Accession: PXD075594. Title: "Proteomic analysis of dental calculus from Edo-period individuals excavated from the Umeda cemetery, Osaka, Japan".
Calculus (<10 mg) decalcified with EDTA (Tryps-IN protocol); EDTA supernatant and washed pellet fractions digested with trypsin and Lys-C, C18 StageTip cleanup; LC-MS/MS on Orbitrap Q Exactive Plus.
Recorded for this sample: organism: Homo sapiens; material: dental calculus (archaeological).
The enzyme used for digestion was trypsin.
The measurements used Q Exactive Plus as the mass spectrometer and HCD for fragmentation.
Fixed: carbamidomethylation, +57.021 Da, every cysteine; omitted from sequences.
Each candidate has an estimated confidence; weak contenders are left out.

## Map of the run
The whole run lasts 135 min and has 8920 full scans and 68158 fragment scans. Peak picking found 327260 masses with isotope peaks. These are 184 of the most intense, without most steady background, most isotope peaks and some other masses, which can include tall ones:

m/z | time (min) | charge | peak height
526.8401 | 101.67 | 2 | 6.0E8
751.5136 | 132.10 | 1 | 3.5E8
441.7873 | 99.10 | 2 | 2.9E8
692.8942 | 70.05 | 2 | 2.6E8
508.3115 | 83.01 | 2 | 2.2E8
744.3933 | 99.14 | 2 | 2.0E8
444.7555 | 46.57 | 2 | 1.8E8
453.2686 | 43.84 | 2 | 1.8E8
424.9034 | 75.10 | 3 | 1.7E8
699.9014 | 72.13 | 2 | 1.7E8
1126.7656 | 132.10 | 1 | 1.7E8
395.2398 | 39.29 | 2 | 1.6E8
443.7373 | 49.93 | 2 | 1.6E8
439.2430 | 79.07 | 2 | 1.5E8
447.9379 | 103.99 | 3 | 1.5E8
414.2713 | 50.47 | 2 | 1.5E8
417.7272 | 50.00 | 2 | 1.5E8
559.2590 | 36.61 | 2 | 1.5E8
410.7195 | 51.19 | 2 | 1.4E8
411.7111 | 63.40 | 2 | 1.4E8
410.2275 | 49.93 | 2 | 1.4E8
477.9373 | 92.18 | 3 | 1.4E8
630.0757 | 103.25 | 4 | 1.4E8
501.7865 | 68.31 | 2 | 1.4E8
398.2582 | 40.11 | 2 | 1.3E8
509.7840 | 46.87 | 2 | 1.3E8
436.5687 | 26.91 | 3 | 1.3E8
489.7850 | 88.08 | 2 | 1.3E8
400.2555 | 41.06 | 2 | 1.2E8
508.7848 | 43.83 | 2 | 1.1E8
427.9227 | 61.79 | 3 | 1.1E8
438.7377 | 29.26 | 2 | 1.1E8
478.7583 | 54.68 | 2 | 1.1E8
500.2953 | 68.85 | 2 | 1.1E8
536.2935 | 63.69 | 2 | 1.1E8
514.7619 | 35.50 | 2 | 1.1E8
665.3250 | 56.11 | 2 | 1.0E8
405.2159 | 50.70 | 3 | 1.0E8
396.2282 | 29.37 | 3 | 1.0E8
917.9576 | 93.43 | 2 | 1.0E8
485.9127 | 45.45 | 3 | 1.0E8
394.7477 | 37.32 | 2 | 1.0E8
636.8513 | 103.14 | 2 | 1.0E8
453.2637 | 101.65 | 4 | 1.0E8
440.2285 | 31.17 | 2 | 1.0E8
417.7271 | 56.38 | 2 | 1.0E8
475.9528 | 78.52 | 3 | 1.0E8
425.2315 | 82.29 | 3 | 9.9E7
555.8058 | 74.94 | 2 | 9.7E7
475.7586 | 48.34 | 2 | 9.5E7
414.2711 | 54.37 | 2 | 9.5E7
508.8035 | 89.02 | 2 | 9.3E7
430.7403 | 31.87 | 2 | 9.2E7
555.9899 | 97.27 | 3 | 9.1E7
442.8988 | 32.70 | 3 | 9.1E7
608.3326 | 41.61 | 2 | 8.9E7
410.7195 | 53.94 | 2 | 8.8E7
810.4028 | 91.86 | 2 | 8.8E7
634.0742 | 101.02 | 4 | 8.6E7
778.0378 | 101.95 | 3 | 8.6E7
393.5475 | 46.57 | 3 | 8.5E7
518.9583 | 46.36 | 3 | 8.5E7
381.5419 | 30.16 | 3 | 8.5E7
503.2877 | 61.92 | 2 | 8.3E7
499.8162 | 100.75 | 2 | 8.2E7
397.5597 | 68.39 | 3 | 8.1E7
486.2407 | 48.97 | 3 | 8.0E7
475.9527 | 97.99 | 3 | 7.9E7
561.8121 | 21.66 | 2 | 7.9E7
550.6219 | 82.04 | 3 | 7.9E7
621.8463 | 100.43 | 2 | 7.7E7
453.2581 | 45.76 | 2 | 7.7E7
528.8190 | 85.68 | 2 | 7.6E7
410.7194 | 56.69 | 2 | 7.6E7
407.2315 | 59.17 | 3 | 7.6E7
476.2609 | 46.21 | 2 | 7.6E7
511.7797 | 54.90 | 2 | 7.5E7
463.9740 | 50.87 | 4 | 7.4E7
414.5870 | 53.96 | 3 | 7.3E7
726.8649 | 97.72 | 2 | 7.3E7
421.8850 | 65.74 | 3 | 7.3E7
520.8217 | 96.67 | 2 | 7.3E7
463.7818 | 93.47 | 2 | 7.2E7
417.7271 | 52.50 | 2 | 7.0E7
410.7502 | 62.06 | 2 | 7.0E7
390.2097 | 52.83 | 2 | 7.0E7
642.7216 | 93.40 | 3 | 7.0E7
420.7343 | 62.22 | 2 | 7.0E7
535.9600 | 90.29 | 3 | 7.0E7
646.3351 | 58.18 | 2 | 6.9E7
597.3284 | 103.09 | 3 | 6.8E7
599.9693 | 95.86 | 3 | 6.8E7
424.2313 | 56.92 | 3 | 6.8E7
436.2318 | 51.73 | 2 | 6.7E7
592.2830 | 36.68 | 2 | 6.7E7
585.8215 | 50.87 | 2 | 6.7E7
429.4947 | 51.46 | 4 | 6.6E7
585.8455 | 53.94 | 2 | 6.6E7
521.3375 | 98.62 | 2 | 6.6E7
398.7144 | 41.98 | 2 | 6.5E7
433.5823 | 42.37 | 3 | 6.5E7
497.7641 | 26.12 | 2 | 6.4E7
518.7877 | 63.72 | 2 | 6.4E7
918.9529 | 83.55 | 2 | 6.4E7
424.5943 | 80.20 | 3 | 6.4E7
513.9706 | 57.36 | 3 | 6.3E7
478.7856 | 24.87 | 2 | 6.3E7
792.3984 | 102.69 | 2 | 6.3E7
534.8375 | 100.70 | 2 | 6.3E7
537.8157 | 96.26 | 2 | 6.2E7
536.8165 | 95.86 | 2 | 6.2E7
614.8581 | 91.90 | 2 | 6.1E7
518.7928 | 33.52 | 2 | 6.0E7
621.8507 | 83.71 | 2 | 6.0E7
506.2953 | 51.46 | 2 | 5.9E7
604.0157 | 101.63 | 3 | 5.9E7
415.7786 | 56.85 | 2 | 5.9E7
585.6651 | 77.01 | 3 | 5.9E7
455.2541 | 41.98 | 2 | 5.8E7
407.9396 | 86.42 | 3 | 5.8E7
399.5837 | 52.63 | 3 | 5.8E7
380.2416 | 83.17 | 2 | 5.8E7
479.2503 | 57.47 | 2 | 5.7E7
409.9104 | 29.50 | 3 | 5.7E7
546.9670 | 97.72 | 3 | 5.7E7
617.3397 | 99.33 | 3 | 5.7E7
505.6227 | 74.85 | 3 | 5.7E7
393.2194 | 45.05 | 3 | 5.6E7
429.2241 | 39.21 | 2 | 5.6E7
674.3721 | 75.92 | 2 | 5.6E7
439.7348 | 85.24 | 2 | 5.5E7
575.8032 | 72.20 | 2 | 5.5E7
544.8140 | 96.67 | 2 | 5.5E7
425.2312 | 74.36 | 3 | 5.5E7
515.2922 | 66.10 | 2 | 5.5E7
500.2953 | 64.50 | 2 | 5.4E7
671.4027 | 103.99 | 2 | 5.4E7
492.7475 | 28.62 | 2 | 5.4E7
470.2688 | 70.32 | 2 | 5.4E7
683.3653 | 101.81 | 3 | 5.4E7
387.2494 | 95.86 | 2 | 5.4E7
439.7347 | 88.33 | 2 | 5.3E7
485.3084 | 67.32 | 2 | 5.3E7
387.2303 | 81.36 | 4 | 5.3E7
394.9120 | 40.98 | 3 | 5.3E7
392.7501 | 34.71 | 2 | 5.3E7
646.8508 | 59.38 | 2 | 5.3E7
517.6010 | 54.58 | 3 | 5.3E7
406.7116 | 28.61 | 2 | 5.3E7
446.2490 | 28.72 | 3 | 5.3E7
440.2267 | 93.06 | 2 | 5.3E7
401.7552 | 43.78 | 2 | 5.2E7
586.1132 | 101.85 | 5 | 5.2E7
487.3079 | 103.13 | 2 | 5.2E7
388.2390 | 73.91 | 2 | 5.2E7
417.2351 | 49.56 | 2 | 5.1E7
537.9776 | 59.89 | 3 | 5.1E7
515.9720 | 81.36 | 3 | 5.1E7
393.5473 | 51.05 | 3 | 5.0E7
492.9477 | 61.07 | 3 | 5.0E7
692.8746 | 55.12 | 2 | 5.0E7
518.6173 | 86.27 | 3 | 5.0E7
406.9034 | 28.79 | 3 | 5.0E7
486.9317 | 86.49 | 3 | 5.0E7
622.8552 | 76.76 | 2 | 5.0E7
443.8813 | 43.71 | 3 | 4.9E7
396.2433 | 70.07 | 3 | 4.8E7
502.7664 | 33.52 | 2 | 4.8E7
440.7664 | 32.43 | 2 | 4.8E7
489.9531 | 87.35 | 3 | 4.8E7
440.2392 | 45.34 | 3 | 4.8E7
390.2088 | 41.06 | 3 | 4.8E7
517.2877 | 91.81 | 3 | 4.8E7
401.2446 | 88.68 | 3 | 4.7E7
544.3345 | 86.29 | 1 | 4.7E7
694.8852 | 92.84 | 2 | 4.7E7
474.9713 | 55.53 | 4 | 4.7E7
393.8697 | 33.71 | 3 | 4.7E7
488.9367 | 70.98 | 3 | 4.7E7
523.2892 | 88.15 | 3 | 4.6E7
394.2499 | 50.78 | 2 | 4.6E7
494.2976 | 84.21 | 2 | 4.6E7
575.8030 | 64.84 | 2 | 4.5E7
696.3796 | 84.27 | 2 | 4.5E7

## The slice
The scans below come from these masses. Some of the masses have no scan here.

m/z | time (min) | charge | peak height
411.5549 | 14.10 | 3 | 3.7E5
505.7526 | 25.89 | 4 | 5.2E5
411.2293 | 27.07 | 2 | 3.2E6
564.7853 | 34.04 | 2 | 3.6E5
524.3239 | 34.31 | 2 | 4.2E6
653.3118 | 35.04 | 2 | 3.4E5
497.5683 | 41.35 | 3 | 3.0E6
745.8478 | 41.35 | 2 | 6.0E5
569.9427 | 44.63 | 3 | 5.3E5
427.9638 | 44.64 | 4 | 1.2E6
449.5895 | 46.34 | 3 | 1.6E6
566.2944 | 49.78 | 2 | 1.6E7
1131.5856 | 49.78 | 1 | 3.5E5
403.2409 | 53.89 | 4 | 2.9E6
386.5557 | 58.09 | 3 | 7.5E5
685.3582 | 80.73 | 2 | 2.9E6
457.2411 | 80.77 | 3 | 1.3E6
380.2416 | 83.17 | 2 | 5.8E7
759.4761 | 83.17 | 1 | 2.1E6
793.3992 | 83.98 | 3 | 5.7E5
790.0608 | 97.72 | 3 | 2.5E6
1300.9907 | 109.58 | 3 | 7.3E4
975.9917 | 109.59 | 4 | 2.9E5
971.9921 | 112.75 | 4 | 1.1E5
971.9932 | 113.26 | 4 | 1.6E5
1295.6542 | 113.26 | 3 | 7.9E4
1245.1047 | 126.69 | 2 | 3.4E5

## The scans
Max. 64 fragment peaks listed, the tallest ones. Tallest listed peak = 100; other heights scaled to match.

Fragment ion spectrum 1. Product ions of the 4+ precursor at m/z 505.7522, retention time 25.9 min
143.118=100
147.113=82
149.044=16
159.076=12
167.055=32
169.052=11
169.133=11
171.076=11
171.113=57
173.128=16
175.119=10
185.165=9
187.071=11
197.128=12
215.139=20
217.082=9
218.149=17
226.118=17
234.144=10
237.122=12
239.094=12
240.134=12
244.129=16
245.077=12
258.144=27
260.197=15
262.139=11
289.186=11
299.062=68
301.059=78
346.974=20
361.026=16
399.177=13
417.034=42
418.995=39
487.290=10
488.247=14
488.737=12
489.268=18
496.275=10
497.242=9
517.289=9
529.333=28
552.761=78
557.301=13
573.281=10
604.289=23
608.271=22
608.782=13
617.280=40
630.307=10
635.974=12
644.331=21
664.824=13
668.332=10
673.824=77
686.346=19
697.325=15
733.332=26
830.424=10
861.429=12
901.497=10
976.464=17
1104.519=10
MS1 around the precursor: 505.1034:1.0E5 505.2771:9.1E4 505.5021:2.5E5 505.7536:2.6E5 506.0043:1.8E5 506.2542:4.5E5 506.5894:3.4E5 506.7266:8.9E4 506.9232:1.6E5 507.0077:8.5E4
Explained peaks: y1 147.11, y5 529.33, a2 215.14, b6 686.35, y2 260.20, b5 557.30, y17 3+ 635.97, b6-H2O 668.33, y8 901.50
Candidate: LERASESTDEEDKPATIK picked at isotope +1 (highly likely, 90%)

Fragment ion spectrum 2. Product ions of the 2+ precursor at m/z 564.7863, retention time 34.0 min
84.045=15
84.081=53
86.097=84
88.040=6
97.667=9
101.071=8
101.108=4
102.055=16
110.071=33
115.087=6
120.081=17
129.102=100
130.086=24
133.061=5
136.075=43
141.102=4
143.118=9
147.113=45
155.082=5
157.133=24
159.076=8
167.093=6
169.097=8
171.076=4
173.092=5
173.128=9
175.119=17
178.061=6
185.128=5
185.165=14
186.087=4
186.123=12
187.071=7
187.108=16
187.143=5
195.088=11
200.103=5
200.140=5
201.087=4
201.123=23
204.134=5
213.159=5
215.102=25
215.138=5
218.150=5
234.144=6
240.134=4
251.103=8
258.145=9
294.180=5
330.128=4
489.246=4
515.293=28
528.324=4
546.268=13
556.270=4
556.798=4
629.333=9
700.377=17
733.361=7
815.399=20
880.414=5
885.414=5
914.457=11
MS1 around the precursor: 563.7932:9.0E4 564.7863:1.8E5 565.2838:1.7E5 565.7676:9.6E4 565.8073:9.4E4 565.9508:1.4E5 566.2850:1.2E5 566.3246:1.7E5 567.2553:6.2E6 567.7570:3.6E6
Explained peaks: y5 515.29, b2 215.10, y8 815.40, y1 175.12, y7 700.38, a2 187.11, y6 629.33, D immonium 88.04, precursor-NH3 2+ 556.27
Candidate: VDVDANPATAR (almost certain, 99%)

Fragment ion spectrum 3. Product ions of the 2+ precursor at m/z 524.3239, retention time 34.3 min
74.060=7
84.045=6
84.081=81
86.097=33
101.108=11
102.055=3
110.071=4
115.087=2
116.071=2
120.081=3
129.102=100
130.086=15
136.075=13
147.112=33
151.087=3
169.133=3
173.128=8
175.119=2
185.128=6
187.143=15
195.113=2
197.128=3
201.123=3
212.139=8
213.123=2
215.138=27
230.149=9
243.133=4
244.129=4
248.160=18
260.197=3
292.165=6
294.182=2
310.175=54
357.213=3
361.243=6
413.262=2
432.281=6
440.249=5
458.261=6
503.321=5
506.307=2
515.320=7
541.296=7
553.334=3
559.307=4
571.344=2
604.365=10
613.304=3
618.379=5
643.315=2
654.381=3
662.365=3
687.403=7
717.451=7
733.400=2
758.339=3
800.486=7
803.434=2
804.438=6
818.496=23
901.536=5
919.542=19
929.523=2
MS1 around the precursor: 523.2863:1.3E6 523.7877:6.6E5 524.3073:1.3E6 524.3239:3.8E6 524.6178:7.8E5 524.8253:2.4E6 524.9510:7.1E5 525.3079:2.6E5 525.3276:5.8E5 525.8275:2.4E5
Explained peaks: y1-H2O 129.10, K-NH3 immonium 84.08, L/I immonium 86.10, y1 147.11, y8 818.50, y9 919.54, y2 248.16, y1-NH3 130.09, a1 101.11, y6 604.37, b2 230.15, b2-H2O 212.14, y7 717.45, b7 687.40, b8 800.49, precursor-H2O 2+ 515.32, T immonium 74.06, y4 432.28, y3 361.24, b9 901.54, y5 503.32, TAA internal 244.13, LTAA internal 357.21, b2-NH3 213.12
Candidate: KTTLTAAITK (almost certain, 99%)

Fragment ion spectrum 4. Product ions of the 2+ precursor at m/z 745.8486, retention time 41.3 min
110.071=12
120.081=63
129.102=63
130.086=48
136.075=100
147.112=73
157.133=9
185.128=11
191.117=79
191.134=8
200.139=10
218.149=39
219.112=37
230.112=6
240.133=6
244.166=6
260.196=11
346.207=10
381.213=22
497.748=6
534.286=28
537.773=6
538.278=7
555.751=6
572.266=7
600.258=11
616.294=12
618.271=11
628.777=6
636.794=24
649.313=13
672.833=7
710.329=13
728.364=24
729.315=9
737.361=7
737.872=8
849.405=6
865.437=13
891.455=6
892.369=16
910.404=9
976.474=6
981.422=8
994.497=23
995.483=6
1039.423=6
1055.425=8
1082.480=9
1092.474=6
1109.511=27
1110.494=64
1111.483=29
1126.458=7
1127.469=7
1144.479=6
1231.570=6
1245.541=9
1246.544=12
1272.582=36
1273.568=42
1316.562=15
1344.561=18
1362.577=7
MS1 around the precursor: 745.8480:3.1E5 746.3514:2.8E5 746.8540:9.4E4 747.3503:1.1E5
Explained peaks: Y immonium 136.08, a2 191.12, y1 147.11, b9 1110.49, F immonium 120.08, y1-H2O 129.10, y1-NH3 130.09, y2 218.15, b2 219.11, y10 1272.58, y9 1109.51, y10 2+ 636.79, y8 994.50, y3 381.21, b11 1344.56, y7 865.44, y11 2+ 710.33, y2-H2O 200.14, b7 910.40, b9-H2O 1092.47, b9 2+ 555.75, y8-H2O 976.47, y8 2+ 497.75
Candidate: AFYDEQRAEYAK (almost certain, 99%)

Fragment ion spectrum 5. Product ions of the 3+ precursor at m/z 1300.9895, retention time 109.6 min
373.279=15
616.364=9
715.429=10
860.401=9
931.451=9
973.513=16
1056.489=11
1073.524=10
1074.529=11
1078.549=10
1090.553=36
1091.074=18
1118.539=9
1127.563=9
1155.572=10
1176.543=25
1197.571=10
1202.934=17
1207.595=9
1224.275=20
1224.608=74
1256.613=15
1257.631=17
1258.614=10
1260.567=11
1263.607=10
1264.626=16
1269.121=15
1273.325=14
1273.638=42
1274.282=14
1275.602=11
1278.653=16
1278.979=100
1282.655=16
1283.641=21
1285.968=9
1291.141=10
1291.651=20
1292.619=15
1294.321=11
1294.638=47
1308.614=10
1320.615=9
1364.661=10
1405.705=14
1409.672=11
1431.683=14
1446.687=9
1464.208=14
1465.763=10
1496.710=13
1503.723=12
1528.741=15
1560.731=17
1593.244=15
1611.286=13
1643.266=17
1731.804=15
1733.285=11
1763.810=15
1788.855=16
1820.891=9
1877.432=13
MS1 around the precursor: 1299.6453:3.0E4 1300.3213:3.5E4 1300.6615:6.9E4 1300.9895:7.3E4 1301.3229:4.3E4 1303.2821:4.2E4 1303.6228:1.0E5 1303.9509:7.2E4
Explained peaks: y34 3+ isotope 1224.61, precursor-NH3 3+ 1294.64, y19 2+ 1090.55, y34 3+ 1224.28, y11-NH3 1257.63, y8 973.51, y23-NH3 2+ 1269.12, b33 2+ 1763.81, y3 373.28, b15 1503.72, precursor-H2O 3+ 1294.32, b10 1074.53, y6 715.43, b17 2+ 860.40, y5 616.36, b22-NH3 2+ 1118.54
Candidate: LDGYAMRAPVP[+15.9949]TGSATDLTFTASRETTVEEVNEILK picked at isotope +2 (less likely, 30%) or LDGYAM[+15.9949]RAPVPTGSATDLTFTASRETTVEEVNEILK picked at isotope +2 (less likely, 25%)
The fragments leave the site open.

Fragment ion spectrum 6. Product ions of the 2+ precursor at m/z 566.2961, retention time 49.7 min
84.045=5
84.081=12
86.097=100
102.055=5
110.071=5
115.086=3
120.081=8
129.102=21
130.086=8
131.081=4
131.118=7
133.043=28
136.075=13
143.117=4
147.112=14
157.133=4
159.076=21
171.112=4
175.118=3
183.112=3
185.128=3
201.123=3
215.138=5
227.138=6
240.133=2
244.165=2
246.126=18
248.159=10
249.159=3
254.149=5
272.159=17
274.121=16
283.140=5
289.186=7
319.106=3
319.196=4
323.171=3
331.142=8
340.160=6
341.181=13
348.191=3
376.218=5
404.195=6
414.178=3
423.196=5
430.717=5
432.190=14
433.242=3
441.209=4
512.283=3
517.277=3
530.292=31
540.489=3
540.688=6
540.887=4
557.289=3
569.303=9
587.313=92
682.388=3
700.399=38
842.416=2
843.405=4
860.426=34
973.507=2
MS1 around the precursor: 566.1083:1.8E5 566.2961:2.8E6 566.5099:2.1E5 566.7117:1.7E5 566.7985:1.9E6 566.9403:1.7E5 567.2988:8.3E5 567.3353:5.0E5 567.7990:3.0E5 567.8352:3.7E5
Explained peaks: L/I immonium 86.10, y7 587.31, y8 700.40, y9 860.43, y6 530.29, C(cam) immonium 133.04, b2 159.08, y1-H2O 129.10, LC-CO internal 246.13, b3 272.16, LC internal 274.12, y1 147.11, b4 432.19, K-NH3 immonium 84.08, y2 248.16, y7-H2O 569.30, y1-NH3 130.09, GLC internal 331.14, a4 404.20, b3-H2O 254.15, y9 2+ 430.72, PGGA internal 283.14, y4 376.22, a2 131.08, y9-NH3 843.41, GL-CO internal 143.12, GL internal 171.11, y3 319.20, y6-H2O 512.28, precursor-H2O 2+ 557.29, y5 433.24, b4-H2O 414.18, y8-H2O 682.39, y10 973.51, y9-H2O 842.42, a3 244.17
Candidate: TGLCIGPGGATK (almost certain, 99%)

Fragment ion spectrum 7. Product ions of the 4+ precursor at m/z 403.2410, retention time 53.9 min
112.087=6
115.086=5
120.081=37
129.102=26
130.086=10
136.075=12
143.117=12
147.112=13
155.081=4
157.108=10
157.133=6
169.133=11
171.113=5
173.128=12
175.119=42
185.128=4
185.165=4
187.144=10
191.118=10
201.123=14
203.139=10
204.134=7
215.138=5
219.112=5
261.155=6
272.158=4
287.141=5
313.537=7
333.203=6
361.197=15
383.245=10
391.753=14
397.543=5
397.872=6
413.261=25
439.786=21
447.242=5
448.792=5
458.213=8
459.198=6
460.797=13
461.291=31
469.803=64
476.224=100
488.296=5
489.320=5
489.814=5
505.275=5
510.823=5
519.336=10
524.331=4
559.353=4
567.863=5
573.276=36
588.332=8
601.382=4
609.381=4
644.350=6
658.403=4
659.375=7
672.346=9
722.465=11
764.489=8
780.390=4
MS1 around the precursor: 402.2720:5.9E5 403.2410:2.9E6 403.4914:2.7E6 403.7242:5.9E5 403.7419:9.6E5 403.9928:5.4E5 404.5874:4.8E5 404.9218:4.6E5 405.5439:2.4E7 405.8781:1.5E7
Explained peaks: b4 476.22, y8 2+ 469.80, y1 175.12, F immonium 120.08, b5 573.28, y8-NH3 2+ 461.29, y7 2+ 413.26, b3 361.20, LG-CO internal 143.12, y9 2+ 519.34, y1-H2O 157.11, b6 672.35, b4-H2O 458.21, y8 3+ 313.54, a6 644.35, b4-NH3 459.20, a3 333.20, R-NH3 immonium 112.09, y9-NH3 2+ 510.82, b5 2+ 287.14, LG internal 171.11, y10 2+ 567.86, y4-NH3 524.33, y10-NH3 2+ 559.35
Candidate: RGFDPVLGARPLRR (highly likely, 90%)

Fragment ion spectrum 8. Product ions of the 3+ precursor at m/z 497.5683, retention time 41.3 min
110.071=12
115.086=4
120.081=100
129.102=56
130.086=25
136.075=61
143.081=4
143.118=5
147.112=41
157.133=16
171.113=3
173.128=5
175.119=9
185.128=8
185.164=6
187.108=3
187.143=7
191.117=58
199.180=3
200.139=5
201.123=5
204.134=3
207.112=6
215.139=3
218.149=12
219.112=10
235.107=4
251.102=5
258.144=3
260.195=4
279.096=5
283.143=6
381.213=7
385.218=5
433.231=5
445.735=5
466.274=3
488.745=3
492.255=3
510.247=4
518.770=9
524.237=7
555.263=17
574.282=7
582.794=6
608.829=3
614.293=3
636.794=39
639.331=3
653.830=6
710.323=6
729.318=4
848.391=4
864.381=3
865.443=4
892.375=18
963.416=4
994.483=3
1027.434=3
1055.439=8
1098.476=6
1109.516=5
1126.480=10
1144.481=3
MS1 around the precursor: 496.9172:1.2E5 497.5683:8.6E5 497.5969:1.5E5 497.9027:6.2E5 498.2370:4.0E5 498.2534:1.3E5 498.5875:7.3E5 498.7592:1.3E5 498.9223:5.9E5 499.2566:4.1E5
Same neutral mass as scan 4, in a different charge state and at about the same time. Shared peaks include that scan's y1, y2, y3, y7, y8, y9, y10 2+ and y11 2+.
Explained peaks: F immonium 120.08, Y immonium 136.08, a2 191.12, y1-H2O 129.10, y1 147.11, y10 2+ 636.79, y1-NH3 130.09, y9 2+ 555.26, y2 218.15, b2 219.11, y3 381.21, YA-CO internal 207.11, y11 2+ 710.32, y9 1109.52, y7 2+ 433.23, YD internal 279.10, y2-H2O 200.14, y2-NH3 201.12, YD-CO internal 251.10, y4 510.25, b8-H2O 963.42, YA internal 235.11, y7 865.44, y8 994.48, y8-H2O 2+ 488.75
Candidate: AFYDEQRAEYAK (almost certain, 99%)

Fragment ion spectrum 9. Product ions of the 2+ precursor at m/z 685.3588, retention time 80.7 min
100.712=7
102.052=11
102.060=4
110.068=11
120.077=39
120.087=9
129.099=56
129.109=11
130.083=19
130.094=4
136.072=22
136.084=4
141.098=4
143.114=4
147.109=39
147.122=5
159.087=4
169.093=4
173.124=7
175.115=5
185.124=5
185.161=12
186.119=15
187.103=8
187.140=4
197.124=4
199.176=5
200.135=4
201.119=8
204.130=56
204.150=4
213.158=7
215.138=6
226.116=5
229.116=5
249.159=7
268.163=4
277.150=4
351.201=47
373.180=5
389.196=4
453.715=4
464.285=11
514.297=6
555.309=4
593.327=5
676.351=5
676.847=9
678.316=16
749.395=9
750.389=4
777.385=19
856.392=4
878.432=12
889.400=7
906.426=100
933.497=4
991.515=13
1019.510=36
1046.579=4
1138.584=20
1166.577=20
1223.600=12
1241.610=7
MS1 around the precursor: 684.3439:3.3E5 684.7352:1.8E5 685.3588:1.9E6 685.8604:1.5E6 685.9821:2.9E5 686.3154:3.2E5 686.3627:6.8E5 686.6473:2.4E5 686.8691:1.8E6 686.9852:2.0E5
Explained peaks: b8 906.43, y3 351.20, b9 1019.51, b10 1166.58, a10 1138.58, b7 777.39, b6 678.32, a9 991.52, b11 1223.60, a8 878.43, y4 464.29, precursor-NH3 2+ 676.85, a7 749.40, b8-NH3 889.40, precursor-H2O 2+ 676.35, y5 593.33, b3 373.18, b7 2+ 389.20, b8 2+ 453.72
Candidate: RSEFTGVEIFGK (almost certain, 99%)

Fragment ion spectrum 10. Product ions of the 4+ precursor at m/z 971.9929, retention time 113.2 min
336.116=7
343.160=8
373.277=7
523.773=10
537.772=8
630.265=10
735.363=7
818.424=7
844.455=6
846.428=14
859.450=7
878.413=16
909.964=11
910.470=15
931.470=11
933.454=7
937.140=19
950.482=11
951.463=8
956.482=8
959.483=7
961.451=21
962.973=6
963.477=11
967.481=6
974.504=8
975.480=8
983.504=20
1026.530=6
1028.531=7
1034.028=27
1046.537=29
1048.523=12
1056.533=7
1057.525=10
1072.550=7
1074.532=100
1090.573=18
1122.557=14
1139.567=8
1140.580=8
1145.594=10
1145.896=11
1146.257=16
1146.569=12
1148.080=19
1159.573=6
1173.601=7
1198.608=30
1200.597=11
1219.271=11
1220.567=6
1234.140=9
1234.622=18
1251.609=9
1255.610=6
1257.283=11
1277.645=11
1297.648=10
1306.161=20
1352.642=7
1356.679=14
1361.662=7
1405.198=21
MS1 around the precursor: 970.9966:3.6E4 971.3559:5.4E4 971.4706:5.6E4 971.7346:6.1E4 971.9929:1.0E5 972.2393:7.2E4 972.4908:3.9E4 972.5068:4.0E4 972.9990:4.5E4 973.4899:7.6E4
Explained peaks: b10 1074.53, y21 2+ 1198.61, a10 1046.54, y18 2+ 1034.03, y26 2+ 1405.20, y24 2+ 1306.16, y17 2+ 983.50, y20 2+ 1148.08, y26 3+ 937.14, y19 2+ 1090.57, b8 878.41, y16 2+ isotope 910.47, y25 2+ 1356.68, b19-H2O 2+ 950.48, y35 3+ 1257.28, y23 2+ 1277.65, y16 2+ 909.96, y24-NH3 2+ 1297.65, y32 3+ 1145.59, b10-NH3 1057.53, y22 2+ 1234.14, y8-NH3 956.48, y17-H2O 2+ 974.50, b10 2+ 537.77, EVN internal 343.16, y20-NH3 2+ 1139.57, b9 975.48, b10-H2O 1056.53, y15 2+ 859.45, b19 2+ 959.48, y3 373.28, DGY internal 336.12, b15-H2O 2+ 735.36, b12-NH3 1255.61
Candidate: LDGYAMRAPVPTGSATDLTFTASRETTVEEVNEILK picked at isotope +2 (highly likely, 90%)

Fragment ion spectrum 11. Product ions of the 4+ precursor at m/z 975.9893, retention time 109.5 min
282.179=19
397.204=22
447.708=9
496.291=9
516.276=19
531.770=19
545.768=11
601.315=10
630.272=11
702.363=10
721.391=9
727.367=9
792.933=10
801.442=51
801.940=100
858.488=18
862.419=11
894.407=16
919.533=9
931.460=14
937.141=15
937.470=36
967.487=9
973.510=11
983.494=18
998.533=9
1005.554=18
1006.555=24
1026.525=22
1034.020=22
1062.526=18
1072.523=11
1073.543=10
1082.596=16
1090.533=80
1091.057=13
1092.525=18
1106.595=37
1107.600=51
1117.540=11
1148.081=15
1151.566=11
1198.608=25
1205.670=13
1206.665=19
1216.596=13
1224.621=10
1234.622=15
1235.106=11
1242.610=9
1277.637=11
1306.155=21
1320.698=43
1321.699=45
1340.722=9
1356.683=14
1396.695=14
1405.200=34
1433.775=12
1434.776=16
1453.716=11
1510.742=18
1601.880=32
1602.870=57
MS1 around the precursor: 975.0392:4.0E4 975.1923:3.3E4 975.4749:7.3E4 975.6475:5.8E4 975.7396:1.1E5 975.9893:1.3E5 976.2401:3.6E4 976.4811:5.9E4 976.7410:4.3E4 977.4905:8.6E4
Explained peaks: b10 1090.53, y26 3+ isotope 937.47, y26 2+ 1405.20, y21 2+ 1198.61, y18 2+ 1034.02, b10-CH4SO 1026.53, y24 2+ 1306.16, y17 2+ 983.49, b8 894.41, y20 2+ 1148.08, y26 3+ 937.14, y26-NH3 2+ 1396.70, y25 2+ 1356.68, b10 2+ 545.77, y8 973.51, b10-H2O 1072.52, y23 2+ 1277.64, y12 2+ 702.36, b8 2+ 447.71
Candidate: LDGYAM[+15.9949]RAPVPTGSATDLTFTASRETTVEEVNEILK picked at isotope +2 (highly likely, 90%)

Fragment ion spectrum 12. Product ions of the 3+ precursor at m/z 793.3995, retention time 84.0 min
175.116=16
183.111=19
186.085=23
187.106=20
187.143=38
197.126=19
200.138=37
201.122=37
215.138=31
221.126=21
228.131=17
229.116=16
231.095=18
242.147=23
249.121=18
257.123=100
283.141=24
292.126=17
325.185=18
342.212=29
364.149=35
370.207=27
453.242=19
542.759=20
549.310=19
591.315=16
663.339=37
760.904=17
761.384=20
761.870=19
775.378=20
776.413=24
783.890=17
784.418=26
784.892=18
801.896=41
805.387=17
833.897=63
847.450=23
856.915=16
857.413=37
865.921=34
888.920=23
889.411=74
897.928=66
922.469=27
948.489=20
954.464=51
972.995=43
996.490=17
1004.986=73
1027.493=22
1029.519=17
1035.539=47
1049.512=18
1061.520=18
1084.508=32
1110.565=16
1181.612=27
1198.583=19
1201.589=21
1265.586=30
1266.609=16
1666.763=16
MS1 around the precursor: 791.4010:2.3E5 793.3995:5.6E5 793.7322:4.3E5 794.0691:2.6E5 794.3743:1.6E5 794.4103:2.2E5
Explained peaks: b3 257.12, y16-NH3 2+ 889.41, y18 2+ 1004.99, y16 2+ 897.93, y15 2+ 833.90, y17 2+ 954.46, y15-CH4SO 2+ 801.90, y16-CH4SO 2+ 865.92, y10 1265.59, a4 342.21, b4 370.21, y17-CH4SO 2+ 922.47, y16-H2O 2+ 888.92, y10-CH4SO 1201.59, y13 2+ 761.87, b5-H2O 453.24, y4 549.31, y19 2+ 1061.52, y8 1049.51, y18-NH3 2+ 996.49, y14 2+ 805.39, y15 1666.76
Candidate: AANITIQGSSGLSEEEIERM[+15.9949]VK (highly likely, 90%)

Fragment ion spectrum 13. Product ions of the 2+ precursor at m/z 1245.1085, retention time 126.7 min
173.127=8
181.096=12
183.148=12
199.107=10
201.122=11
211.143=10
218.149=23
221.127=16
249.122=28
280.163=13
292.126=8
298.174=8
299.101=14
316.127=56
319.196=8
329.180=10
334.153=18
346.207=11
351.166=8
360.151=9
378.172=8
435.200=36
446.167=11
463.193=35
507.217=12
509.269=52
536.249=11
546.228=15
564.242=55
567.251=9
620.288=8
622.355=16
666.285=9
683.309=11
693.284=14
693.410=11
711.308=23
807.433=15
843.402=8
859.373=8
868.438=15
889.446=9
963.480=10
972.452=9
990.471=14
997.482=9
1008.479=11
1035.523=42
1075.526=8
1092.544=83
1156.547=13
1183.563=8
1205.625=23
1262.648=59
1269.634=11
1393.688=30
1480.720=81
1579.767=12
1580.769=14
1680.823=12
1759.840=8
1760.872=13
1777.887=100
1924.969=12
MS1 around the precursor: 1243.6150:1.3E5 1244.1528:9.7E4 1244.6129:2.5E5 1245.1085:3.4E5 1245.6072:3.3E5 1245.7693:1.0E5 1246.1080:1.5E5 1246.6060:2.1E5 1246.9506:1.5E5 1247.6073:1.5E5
Explained peaks: y17 1777.89, y10 1092.54, y14 1480.72, y12 1262.65, WE internal 316.13, b4 564.24, y4 509.27, y9 1035.52, b3 435.20, FWE internal 463.19, y13 1393.69, b2 249.12, y11 1205.63, y2 218.15, b5 711.31, FW internal 334.15, y5 622.36, a2 221.13, y7 807.43, b4-H2O 546.23, b8-H2O 990.47, PTV-H2O internal 280.16, y17-NH3 1760.87, PT-H2O internal 181.10, y16 1680.82, y18 1924.97, y3 346.21, a4 536.25, b8 1008.48, y2-NH3 201.12, y3-NH3 329.18, PT internal 199.11, y17 2+ 889.45, y10-NH3 1075.53, PTV internal 298.17, YQ internal 292.13
Candidate: TFWEFPTVSMGLGPMNAIYQAK picked at isotope +1 (almost certain, 99%)

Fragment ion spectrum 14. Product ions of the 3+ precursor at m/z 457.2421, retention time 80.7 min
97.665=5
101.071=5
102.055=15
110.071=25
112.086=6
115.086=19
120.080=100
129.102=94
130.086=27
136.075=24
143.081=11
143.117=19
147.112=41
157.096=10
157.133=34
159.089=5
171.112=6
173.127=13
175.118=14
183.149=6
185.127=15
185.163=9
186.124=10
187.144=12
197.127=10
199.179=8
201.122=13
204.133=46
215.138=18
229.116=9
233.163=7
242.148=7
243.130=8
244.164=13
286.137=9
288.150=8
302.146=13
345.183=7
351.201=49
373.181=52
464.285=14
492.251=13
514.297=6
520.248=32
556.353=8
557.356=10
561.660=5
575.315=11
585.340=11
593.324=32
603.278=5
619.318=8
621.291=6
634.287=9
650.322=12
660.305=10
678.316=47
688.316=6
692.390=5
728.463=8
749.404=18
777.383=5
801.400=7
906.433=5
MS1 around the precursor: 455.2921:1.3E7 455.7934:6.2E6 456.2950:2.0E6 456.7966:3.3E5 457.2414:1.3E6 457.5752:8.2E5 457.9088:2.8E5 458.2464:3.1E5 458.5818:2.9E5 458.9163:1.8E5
Same neutral mass as scan 9, in a different charge state and at about the same time. Recurring here: that scan's b3, b6, b7, b8, y3, y4 and y5.
Explained peaks: F immonium 120.08, y1-H2O 129.10, b3 373.18, y3 351.20, b6 678.32, y2 204.13, y1 147.11, y5 593.32, b4 520.25, y1-NH3 130.09, EI-CO internal 215.14, E immonium 102.06, y4 464.29, VE-CO internal 201.12, b5-H2O 2+ 302.15, a4 492.25, a6 650.32, y5-H2O 575.32, GV internal 157.10, b6-H2O 660.31, y2-H2O 186.12, GVE internal 286.14, VE internal 229.12, EI internal 243.13, a3 345.18, R-NH3 immonium 112.09, b5 621.29, y6 692.39, b7 777.38, b8 906.43
Candidate: RSEFTGVEIFGK (almost certain, 99%)

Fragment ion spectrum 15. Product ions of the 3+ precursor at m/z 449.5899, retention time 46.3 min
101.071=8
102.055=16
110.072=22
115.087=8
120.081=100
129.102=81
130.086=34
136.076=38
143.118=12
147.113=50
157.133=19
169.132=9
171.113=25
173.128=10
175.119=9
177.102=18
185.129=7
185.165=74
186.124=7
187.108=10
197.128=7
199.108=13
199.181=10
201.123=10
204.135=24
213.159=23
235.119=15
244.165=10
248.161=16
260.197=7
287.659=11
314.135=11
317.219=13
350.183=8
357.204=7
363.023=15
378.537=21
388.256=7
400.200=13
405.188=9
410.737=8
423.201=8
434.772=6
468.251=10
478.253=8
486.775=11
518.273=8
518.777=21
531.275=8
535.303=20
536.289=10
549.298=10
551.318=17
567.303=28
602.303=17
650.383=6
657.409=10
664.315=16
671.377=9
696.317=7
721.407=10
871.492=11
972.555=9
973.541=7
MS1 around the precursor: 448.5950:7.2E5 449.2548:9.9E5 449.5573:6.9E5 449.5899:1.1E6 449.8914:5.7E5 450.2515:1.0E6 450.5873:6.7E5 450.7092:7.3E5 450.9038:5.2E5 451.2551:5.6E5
Explained peaks: y1-H2O 129.10, a2 185.17, y1 147.11, y1-NH3 130.09, y10 2+ 567.30, b2 213.16, y9 2+ 518.78, y10 3+ 378.54, y10-CH4SO 2+ 535.30, PTD internal 314.14, y9-CH4SO 2+ 486.78, y8 2+ 468.25, y6 721.41, y7 2+ 410.74
Candidate: LVPTDVTARM[+15.9949]VK picked at isotope +1 (almost certain, 99%)

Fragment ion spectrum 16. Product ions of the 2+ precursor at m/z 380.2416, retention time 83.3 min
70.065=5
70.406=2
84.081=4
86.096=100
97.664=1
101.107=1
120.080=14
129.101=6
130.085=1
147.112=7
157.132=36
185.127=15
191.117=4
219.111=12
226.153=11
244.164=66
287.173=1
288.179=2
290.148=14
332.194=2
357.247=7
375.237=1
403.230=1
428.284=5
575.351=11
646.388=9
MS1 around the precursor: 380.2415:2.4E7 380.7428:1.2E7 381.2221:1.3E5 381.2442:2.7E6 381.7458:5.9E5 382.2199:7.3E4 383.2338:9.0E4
Explained peaks: L/I immonium 86.10, y2 244.16, a2 157.13, b2 185.13, F immonium 120.08, AFA internal 290.15, AF internal 219.11, y5 575.35, y2-H2O 226.15, y6 646.39, y3 357.25, y1 147.11, y1-H2O 129.10, y4 428.28, P immonium 70.07, AF-CO internal 191.12, K-NH3 immonium 84.08, b3 332.19, y5 2+ 288.18, K immonium 101.11, a4 375.24, b4 403.23, y1-NH3 130.09
Candidate: LAFALPK (almost certain, 99%)

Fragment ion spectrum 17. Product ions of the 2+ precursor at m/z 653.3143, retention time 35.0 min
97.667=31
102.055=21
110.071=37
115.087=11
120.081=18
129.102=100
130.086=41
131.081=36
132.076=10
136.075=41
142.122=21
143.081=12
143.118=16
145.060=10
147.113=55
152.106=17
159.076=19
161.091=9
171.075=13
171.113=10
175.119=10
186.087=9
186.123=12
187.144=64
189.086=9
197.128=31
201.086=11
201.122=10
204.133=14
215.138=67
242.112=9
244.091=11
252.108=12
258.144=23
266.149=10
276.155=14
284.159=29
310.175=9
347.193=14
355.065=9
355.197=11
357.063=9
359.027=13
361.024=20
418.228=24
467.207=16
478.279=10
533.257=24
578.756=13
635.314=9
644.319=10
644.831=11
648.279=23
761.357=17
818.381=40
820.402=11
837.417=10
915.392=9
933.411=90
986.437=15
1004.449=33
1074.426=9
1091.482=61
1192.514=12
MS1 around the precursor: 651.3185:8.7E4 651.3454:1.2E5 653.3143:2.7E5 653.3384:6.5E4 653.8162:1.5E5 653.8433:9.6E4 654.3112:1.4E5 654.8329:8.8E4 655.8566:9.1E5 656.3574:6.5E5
Explained peaks: y1-H2O 129.10, y9 933.41, b2 215.14, a2 187.14, y11 1091.48, y1 147.11, y1-NH3 130.09, y8 818.38, SA-CO internal 131.08, y10 1004.45, b2-H2O 197.13, b3-H2O 284.16, y4 418.23, y5 533.26, y6 648.28, y2-H2O 258.14, E immonium 102.06, SA internal 159.08, y7 761.36, GL-CO internal 143.12, y9 2+ 467.21, y10-H2O 986.44, y2 276.16, y3 347.19, TS-H2O internal 171.08, AA internal 143.08, y12 1192.51, AE internal 201.09, b4-H2O 355.20, AA-CO internal 115.09, ADG internal 244.09, GL internal 171.11, TS internal 189.09, y9-H2O 915.39, TS-CO internal 161.09
Candidate: LTSADGLN[+0.9840]DAAEK (almost certain, 99%)

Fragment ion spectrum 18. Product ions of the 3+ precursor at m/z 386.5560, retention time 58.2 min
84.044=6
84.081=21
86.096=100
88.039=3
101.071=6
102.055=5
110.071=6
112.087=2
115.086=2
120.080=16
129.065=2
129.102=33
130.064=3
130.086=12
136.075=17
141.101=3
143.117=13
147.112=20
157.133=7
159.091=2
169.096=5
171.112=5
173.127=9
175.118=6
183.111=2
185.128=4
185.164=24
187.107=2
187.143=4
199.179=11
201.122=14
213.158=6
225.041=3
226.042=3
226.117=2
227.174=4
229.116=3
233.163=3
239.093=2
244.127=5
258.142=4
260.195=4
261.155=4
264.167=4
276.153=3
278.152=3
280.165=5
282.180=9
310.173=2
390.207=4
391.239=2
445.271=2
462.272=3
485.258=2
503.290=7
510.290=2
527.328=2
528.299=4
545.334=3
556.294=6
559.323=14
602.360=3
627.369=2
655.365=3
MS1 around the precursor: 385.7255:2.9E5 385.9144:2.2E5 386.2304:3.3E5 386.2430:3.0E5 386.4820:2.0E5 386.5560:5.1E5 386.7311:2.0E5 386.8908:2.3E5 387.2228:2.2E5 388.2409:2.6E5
Explained peaks: L/I immonium 86.10, y4 503.29, Q immonium 101.07, b5 556.29, y1 175.12, Q-NH3 immonium 84.04, y3 390.21, a5 528.30, y5 602.36, b6 655.37, a6 627.37, b4 485.26, W immonium 159.09, R-NH3 immonium 112.09
Candidate: RAAWAVLQSR (more likely than not, 65%)

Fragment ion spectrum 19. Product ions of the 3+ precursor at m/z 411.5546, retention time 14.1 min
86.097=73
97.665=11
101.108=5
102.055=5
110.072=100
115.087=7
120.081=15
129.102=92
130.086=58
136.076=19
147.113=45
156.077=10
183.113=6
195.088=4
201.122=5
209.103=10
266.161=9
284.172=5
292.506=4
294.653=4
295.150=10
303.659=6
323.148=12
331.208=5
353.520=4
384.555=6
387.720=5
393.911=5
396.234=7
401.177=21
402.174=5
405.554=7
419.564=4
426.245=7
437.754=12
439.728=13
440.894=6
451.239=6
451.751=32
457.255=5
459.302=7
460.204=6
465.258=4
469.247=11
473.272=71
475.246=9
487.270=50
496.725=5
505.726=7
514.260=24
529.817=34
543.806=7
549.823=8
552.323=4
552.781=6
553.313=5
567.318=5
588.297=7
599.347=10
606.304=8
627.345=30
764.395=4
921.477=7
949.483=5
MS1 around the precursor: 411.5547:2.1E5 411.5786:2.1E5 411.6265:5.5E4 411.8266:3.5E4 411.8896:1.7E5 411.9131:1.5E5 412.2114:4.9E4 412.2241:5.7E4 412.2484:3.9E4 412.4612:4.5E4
Explained peaks: H immonium 110.07, y1-H2O 129.10, L/I immonium 86.10, y1-NH3 130.09, y1 147.11, b5 627.35, b4 514.26, b3 401.18, b8 2+ 439.73, HGGA internal 323.15, y5 469.25, y6-NH3 2+ 295.15, a5 599.35, AH internal 209.10, b9 2+ 475.25, y2-H2O 266.16, y6 606.30, precursor-H2O 3+ 405.55, y6 2+ 303.66, E immonium 102.06, y2 284.17, b9 949.48, K immonium 101.11, HG internal 195.09, b6 764.40
Candidate: REDLLHGGAHK (almost certain, 99%)

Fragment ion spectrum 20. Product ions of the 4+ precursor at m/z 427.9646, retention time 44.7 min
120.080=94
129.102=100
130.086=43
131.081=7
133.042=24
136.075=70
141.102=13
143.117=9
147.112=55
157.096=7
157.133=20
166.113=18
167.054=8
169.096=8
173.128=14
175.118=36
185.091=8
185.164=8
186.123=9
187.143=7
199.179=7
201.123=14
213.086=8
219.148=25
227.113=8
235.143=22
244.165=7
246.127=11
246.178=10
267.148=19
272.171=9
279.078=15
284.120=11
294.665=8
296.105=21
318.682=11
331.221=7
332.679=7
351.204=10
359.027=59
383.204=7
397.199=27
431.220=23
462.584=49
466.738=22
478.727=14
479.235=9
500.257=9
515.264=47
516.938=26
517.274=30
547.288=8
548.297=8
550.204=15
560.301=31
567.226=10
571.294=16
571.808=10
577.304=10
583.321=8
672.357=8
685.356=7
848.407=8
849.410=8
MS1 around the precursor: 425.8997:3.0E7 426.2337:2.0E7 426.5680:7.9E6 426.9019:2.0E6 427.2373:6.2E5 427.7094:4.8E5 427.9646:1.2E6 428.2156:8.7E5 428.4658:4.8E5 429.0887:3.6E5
Explained peaks: y1-H2O 129.10, F immonium 120.08, Y immonium 136.08, y1 147.11, y1-NH3 130.09, b6 2+ 397.20, b7 2+ 478.73, y4-NH3 2+ 246.13, y2 246.18, b5 2+ 332.68
Candidate: LREQHEYM[+15.9949]PDFVK picked at isotope +1 (less likely, 25%)

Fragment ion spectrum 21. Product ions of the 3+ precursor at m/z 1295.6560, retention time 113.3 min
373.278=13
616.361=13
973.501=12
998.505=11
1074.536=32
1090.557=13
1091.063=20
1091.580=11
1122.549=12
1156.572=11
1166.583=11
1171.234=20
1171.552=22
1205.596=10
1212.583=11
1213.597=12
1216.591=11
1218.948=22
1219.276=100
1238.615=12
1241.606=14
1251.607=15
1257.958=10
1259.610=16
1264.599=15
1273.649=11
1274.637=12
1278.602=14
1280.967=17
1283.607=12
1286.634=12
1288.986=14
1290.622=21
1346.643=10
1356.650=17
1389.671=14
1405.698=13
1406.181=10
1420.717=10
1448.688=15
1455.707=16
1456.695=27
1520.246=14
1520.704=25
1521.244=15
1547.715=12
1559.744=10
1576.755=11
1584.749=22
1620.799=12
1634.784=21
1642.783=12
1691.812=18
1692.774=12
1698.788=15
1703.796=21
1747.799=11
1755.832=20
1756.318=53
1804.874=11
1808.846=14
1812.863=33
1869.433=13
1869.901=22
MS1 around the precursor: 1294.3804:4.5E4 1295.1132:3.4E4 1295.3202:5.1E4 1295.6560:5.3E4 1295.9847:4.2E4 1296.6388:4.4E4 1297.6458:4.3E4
Explained peaks: y34 3+ isotope 1219.28, b10 1074.54, y34 3+ 1218.95, b30 2+ 1584.75, b17 1703.80, b33 2+ 1755.83, y19 2+ isotope 1091.06, y25 2+ 1356.65, b28 2+ 1455.71, precursor-H2O 3+ 1288.99, b29 2+ 1520.25, y5 616.36, y3 373.28, y19 2+ 1090.56, y8 973.50, b26-H2O 2+ 1346.64, b27 2+ 1406.18
Candidate: LDGYAMRAPVPTGSATDLTFTASRETTVEEVNEILK picked at isotope +2 (about even, 55%)

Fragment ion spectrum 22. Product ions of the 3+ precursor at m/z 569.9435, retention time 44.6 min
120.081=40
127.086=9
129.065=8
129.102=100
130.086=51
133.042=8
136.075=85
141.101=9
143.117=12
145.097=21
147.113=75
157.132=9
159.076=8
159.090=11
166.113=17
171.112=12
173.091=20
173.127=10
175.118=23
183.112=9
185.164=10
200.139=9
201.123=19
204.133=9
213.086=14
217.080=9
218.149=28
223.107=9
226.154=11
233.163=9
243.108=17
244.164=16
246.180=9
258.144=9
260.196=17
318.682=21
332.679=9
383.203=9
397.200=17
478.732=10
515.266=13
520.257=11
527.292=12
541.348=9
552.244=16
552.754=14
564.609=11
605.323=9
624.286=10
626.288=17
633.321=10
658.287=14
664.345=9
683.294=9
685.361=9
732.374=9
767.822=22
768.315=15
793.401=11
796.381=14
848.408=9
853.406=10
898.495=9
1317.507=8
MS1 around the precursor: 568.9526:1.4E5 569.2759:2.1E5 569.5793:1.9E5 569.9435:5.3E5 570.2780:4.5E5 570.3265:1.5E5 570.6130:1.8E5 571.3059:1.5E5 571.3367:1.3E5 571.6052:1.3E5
Explained peaks: y1-H2O 129.10, Y immonium 136.08, y1 147.11, y1-NH3 130.09, F immonium 120.08, b6 2+ 397.20, b8 2+ 552.24, b10 2+ 658.29, b4 527.29, b6 793.40, b7 2+ 478.73, b5 664.35, y2 246.18, y5 605.32, b2-NH3 2+ 127.09, b5 2+ 332.68
Candidate: LREQHEYM[+15.9949]PDFVK (almost certain, 99%)

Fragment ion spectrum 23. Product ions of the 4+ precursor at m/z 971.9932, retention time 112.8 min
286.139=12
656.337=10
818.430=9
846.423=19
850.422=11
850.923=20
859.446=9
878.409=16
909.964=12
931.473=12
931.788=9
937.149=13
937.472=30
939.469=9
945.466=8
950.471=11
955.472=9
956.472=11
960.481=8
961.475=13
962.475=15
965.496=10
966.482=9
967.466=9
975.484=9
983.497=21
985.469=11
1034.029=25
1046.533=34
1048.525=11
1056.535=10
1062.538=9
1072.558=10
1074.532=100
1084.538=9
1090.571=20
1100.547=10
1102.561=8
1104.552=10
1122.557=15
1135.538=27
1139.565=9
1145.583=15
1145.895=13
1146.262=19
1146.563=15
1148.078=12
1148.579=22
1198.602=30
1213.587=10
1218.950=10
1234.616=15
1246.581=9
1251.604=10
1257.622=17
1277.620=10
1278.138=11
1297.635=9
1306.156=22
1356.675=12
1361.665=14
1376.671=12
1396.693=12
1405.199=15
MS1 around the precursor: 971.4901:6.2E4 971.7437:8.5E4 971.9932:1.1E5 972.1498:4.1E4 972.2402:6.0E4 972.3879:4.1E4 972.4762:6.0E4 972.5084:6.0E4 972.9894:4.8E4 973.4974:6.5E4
Explained peaks: b10 1074.53, a10 1046.53, y21 2+ 1198.60, y18 2+ 1034.03, y24 2+ 1306.16, y20 2+ isotope 1148.58, y17 2+ 983.50, y19 2+ 1090.57, y15-NH3 2+ 850.92, b8 878.41, y26 2+ 1405.20, y32 3+ 1145.58, y26 3+ 937.15, b3 286.14, y16 2+ 909.96, y20 2+ 1148.08, y26-NH3 2+ 1396.69, y25 2+ 1356.68, a8 850.42, b19-H2O 2+ 950.47, y8-NH3 956.47, b10-H2O 1056.54, y34 3+ 1218.95, y23 2+ 1277.62, b13-H2O 2+ 656.34, y20-NH3 2+ 1139.57, y24-NH3 2+ 1297.64, b9 975.48, y15 2+ 859.45
Candidate: LDGYAMRAPVPTGSATDLTFTASRETTVEEVNEILK picked at isotope +2 (highly likely, 90%)

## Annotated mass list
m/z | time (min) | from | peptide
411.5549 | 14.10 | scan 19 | REDLLHGGAHK
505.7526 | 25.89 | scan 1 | LERASESTDEEDKPATIK picked at isotope +1
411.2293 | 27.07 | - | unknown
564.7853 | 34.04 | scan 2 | VDVDANPATAR
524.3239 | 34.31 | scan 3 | KTTLTAAITK
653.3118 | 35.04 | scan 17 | LTSADGLN[+0.9840]DAAEK
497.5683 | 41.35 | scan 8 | AFYDEQRAEYAK
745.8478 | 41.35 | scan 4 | AFYDEQRAEYAK
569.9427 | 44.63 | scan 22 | LREQHEYM[+15.9949]PDFVK
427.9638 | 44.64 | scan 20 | LREQHEYM[+15.9949]PDFVK picked at isotope +1 (only a guess)
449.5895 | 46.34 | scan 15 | LVPTDVTARM[+15.9949]VK picked at isotope +1
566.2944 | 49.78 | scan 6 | TGLCIGPGGATK
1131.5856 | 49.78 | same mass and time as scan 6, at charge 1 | TGLCIGPGGATK
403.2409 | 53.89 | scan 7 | RGFDPVLGARPLRR
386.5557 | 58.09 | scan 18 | RAAWAVLQSR (uncertain)
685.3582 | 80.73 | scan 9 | RSEFTGVEIFGK
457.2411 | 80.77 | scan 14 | RSEFTGVEIFGK
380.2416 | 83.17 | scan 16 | LAFALPK
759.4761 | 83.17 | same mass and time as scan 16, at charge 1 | LAFALPK
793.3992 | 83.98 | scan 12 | AANITIQGSSGLSEEEIERM[+15.9949]VK
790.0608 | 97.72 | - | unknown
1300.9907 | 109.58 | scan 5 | LDGYAMRAPVP[+15.9949]TGSATDLTFTASRETTVEEVNEILK picked at isotope +2 (only a guess)
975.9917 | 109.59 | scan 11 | LDGYAM[+15.9949]RAPVPTGSATDLTFTASRETTVEEVNEILK picked at isotope +2
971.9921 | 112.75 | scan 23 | LDGYAMRAPVPTGSATDLTFTASRETTVEEVNEILK picked at isotope +2
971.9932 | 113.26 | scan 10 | LDGYAMRAPVPTGSATDLTFTASRETTVEEVNEILK picked at isotope +2
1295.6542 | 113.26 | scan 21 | LDGYAMRAPVPTGSATDLTFTASRETTVEEVNEILK picked at isotope +2 (uncertain)
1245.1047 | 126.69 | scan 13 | TFWEFPTVSMGLGPMNAIYQAK picked at isotope +1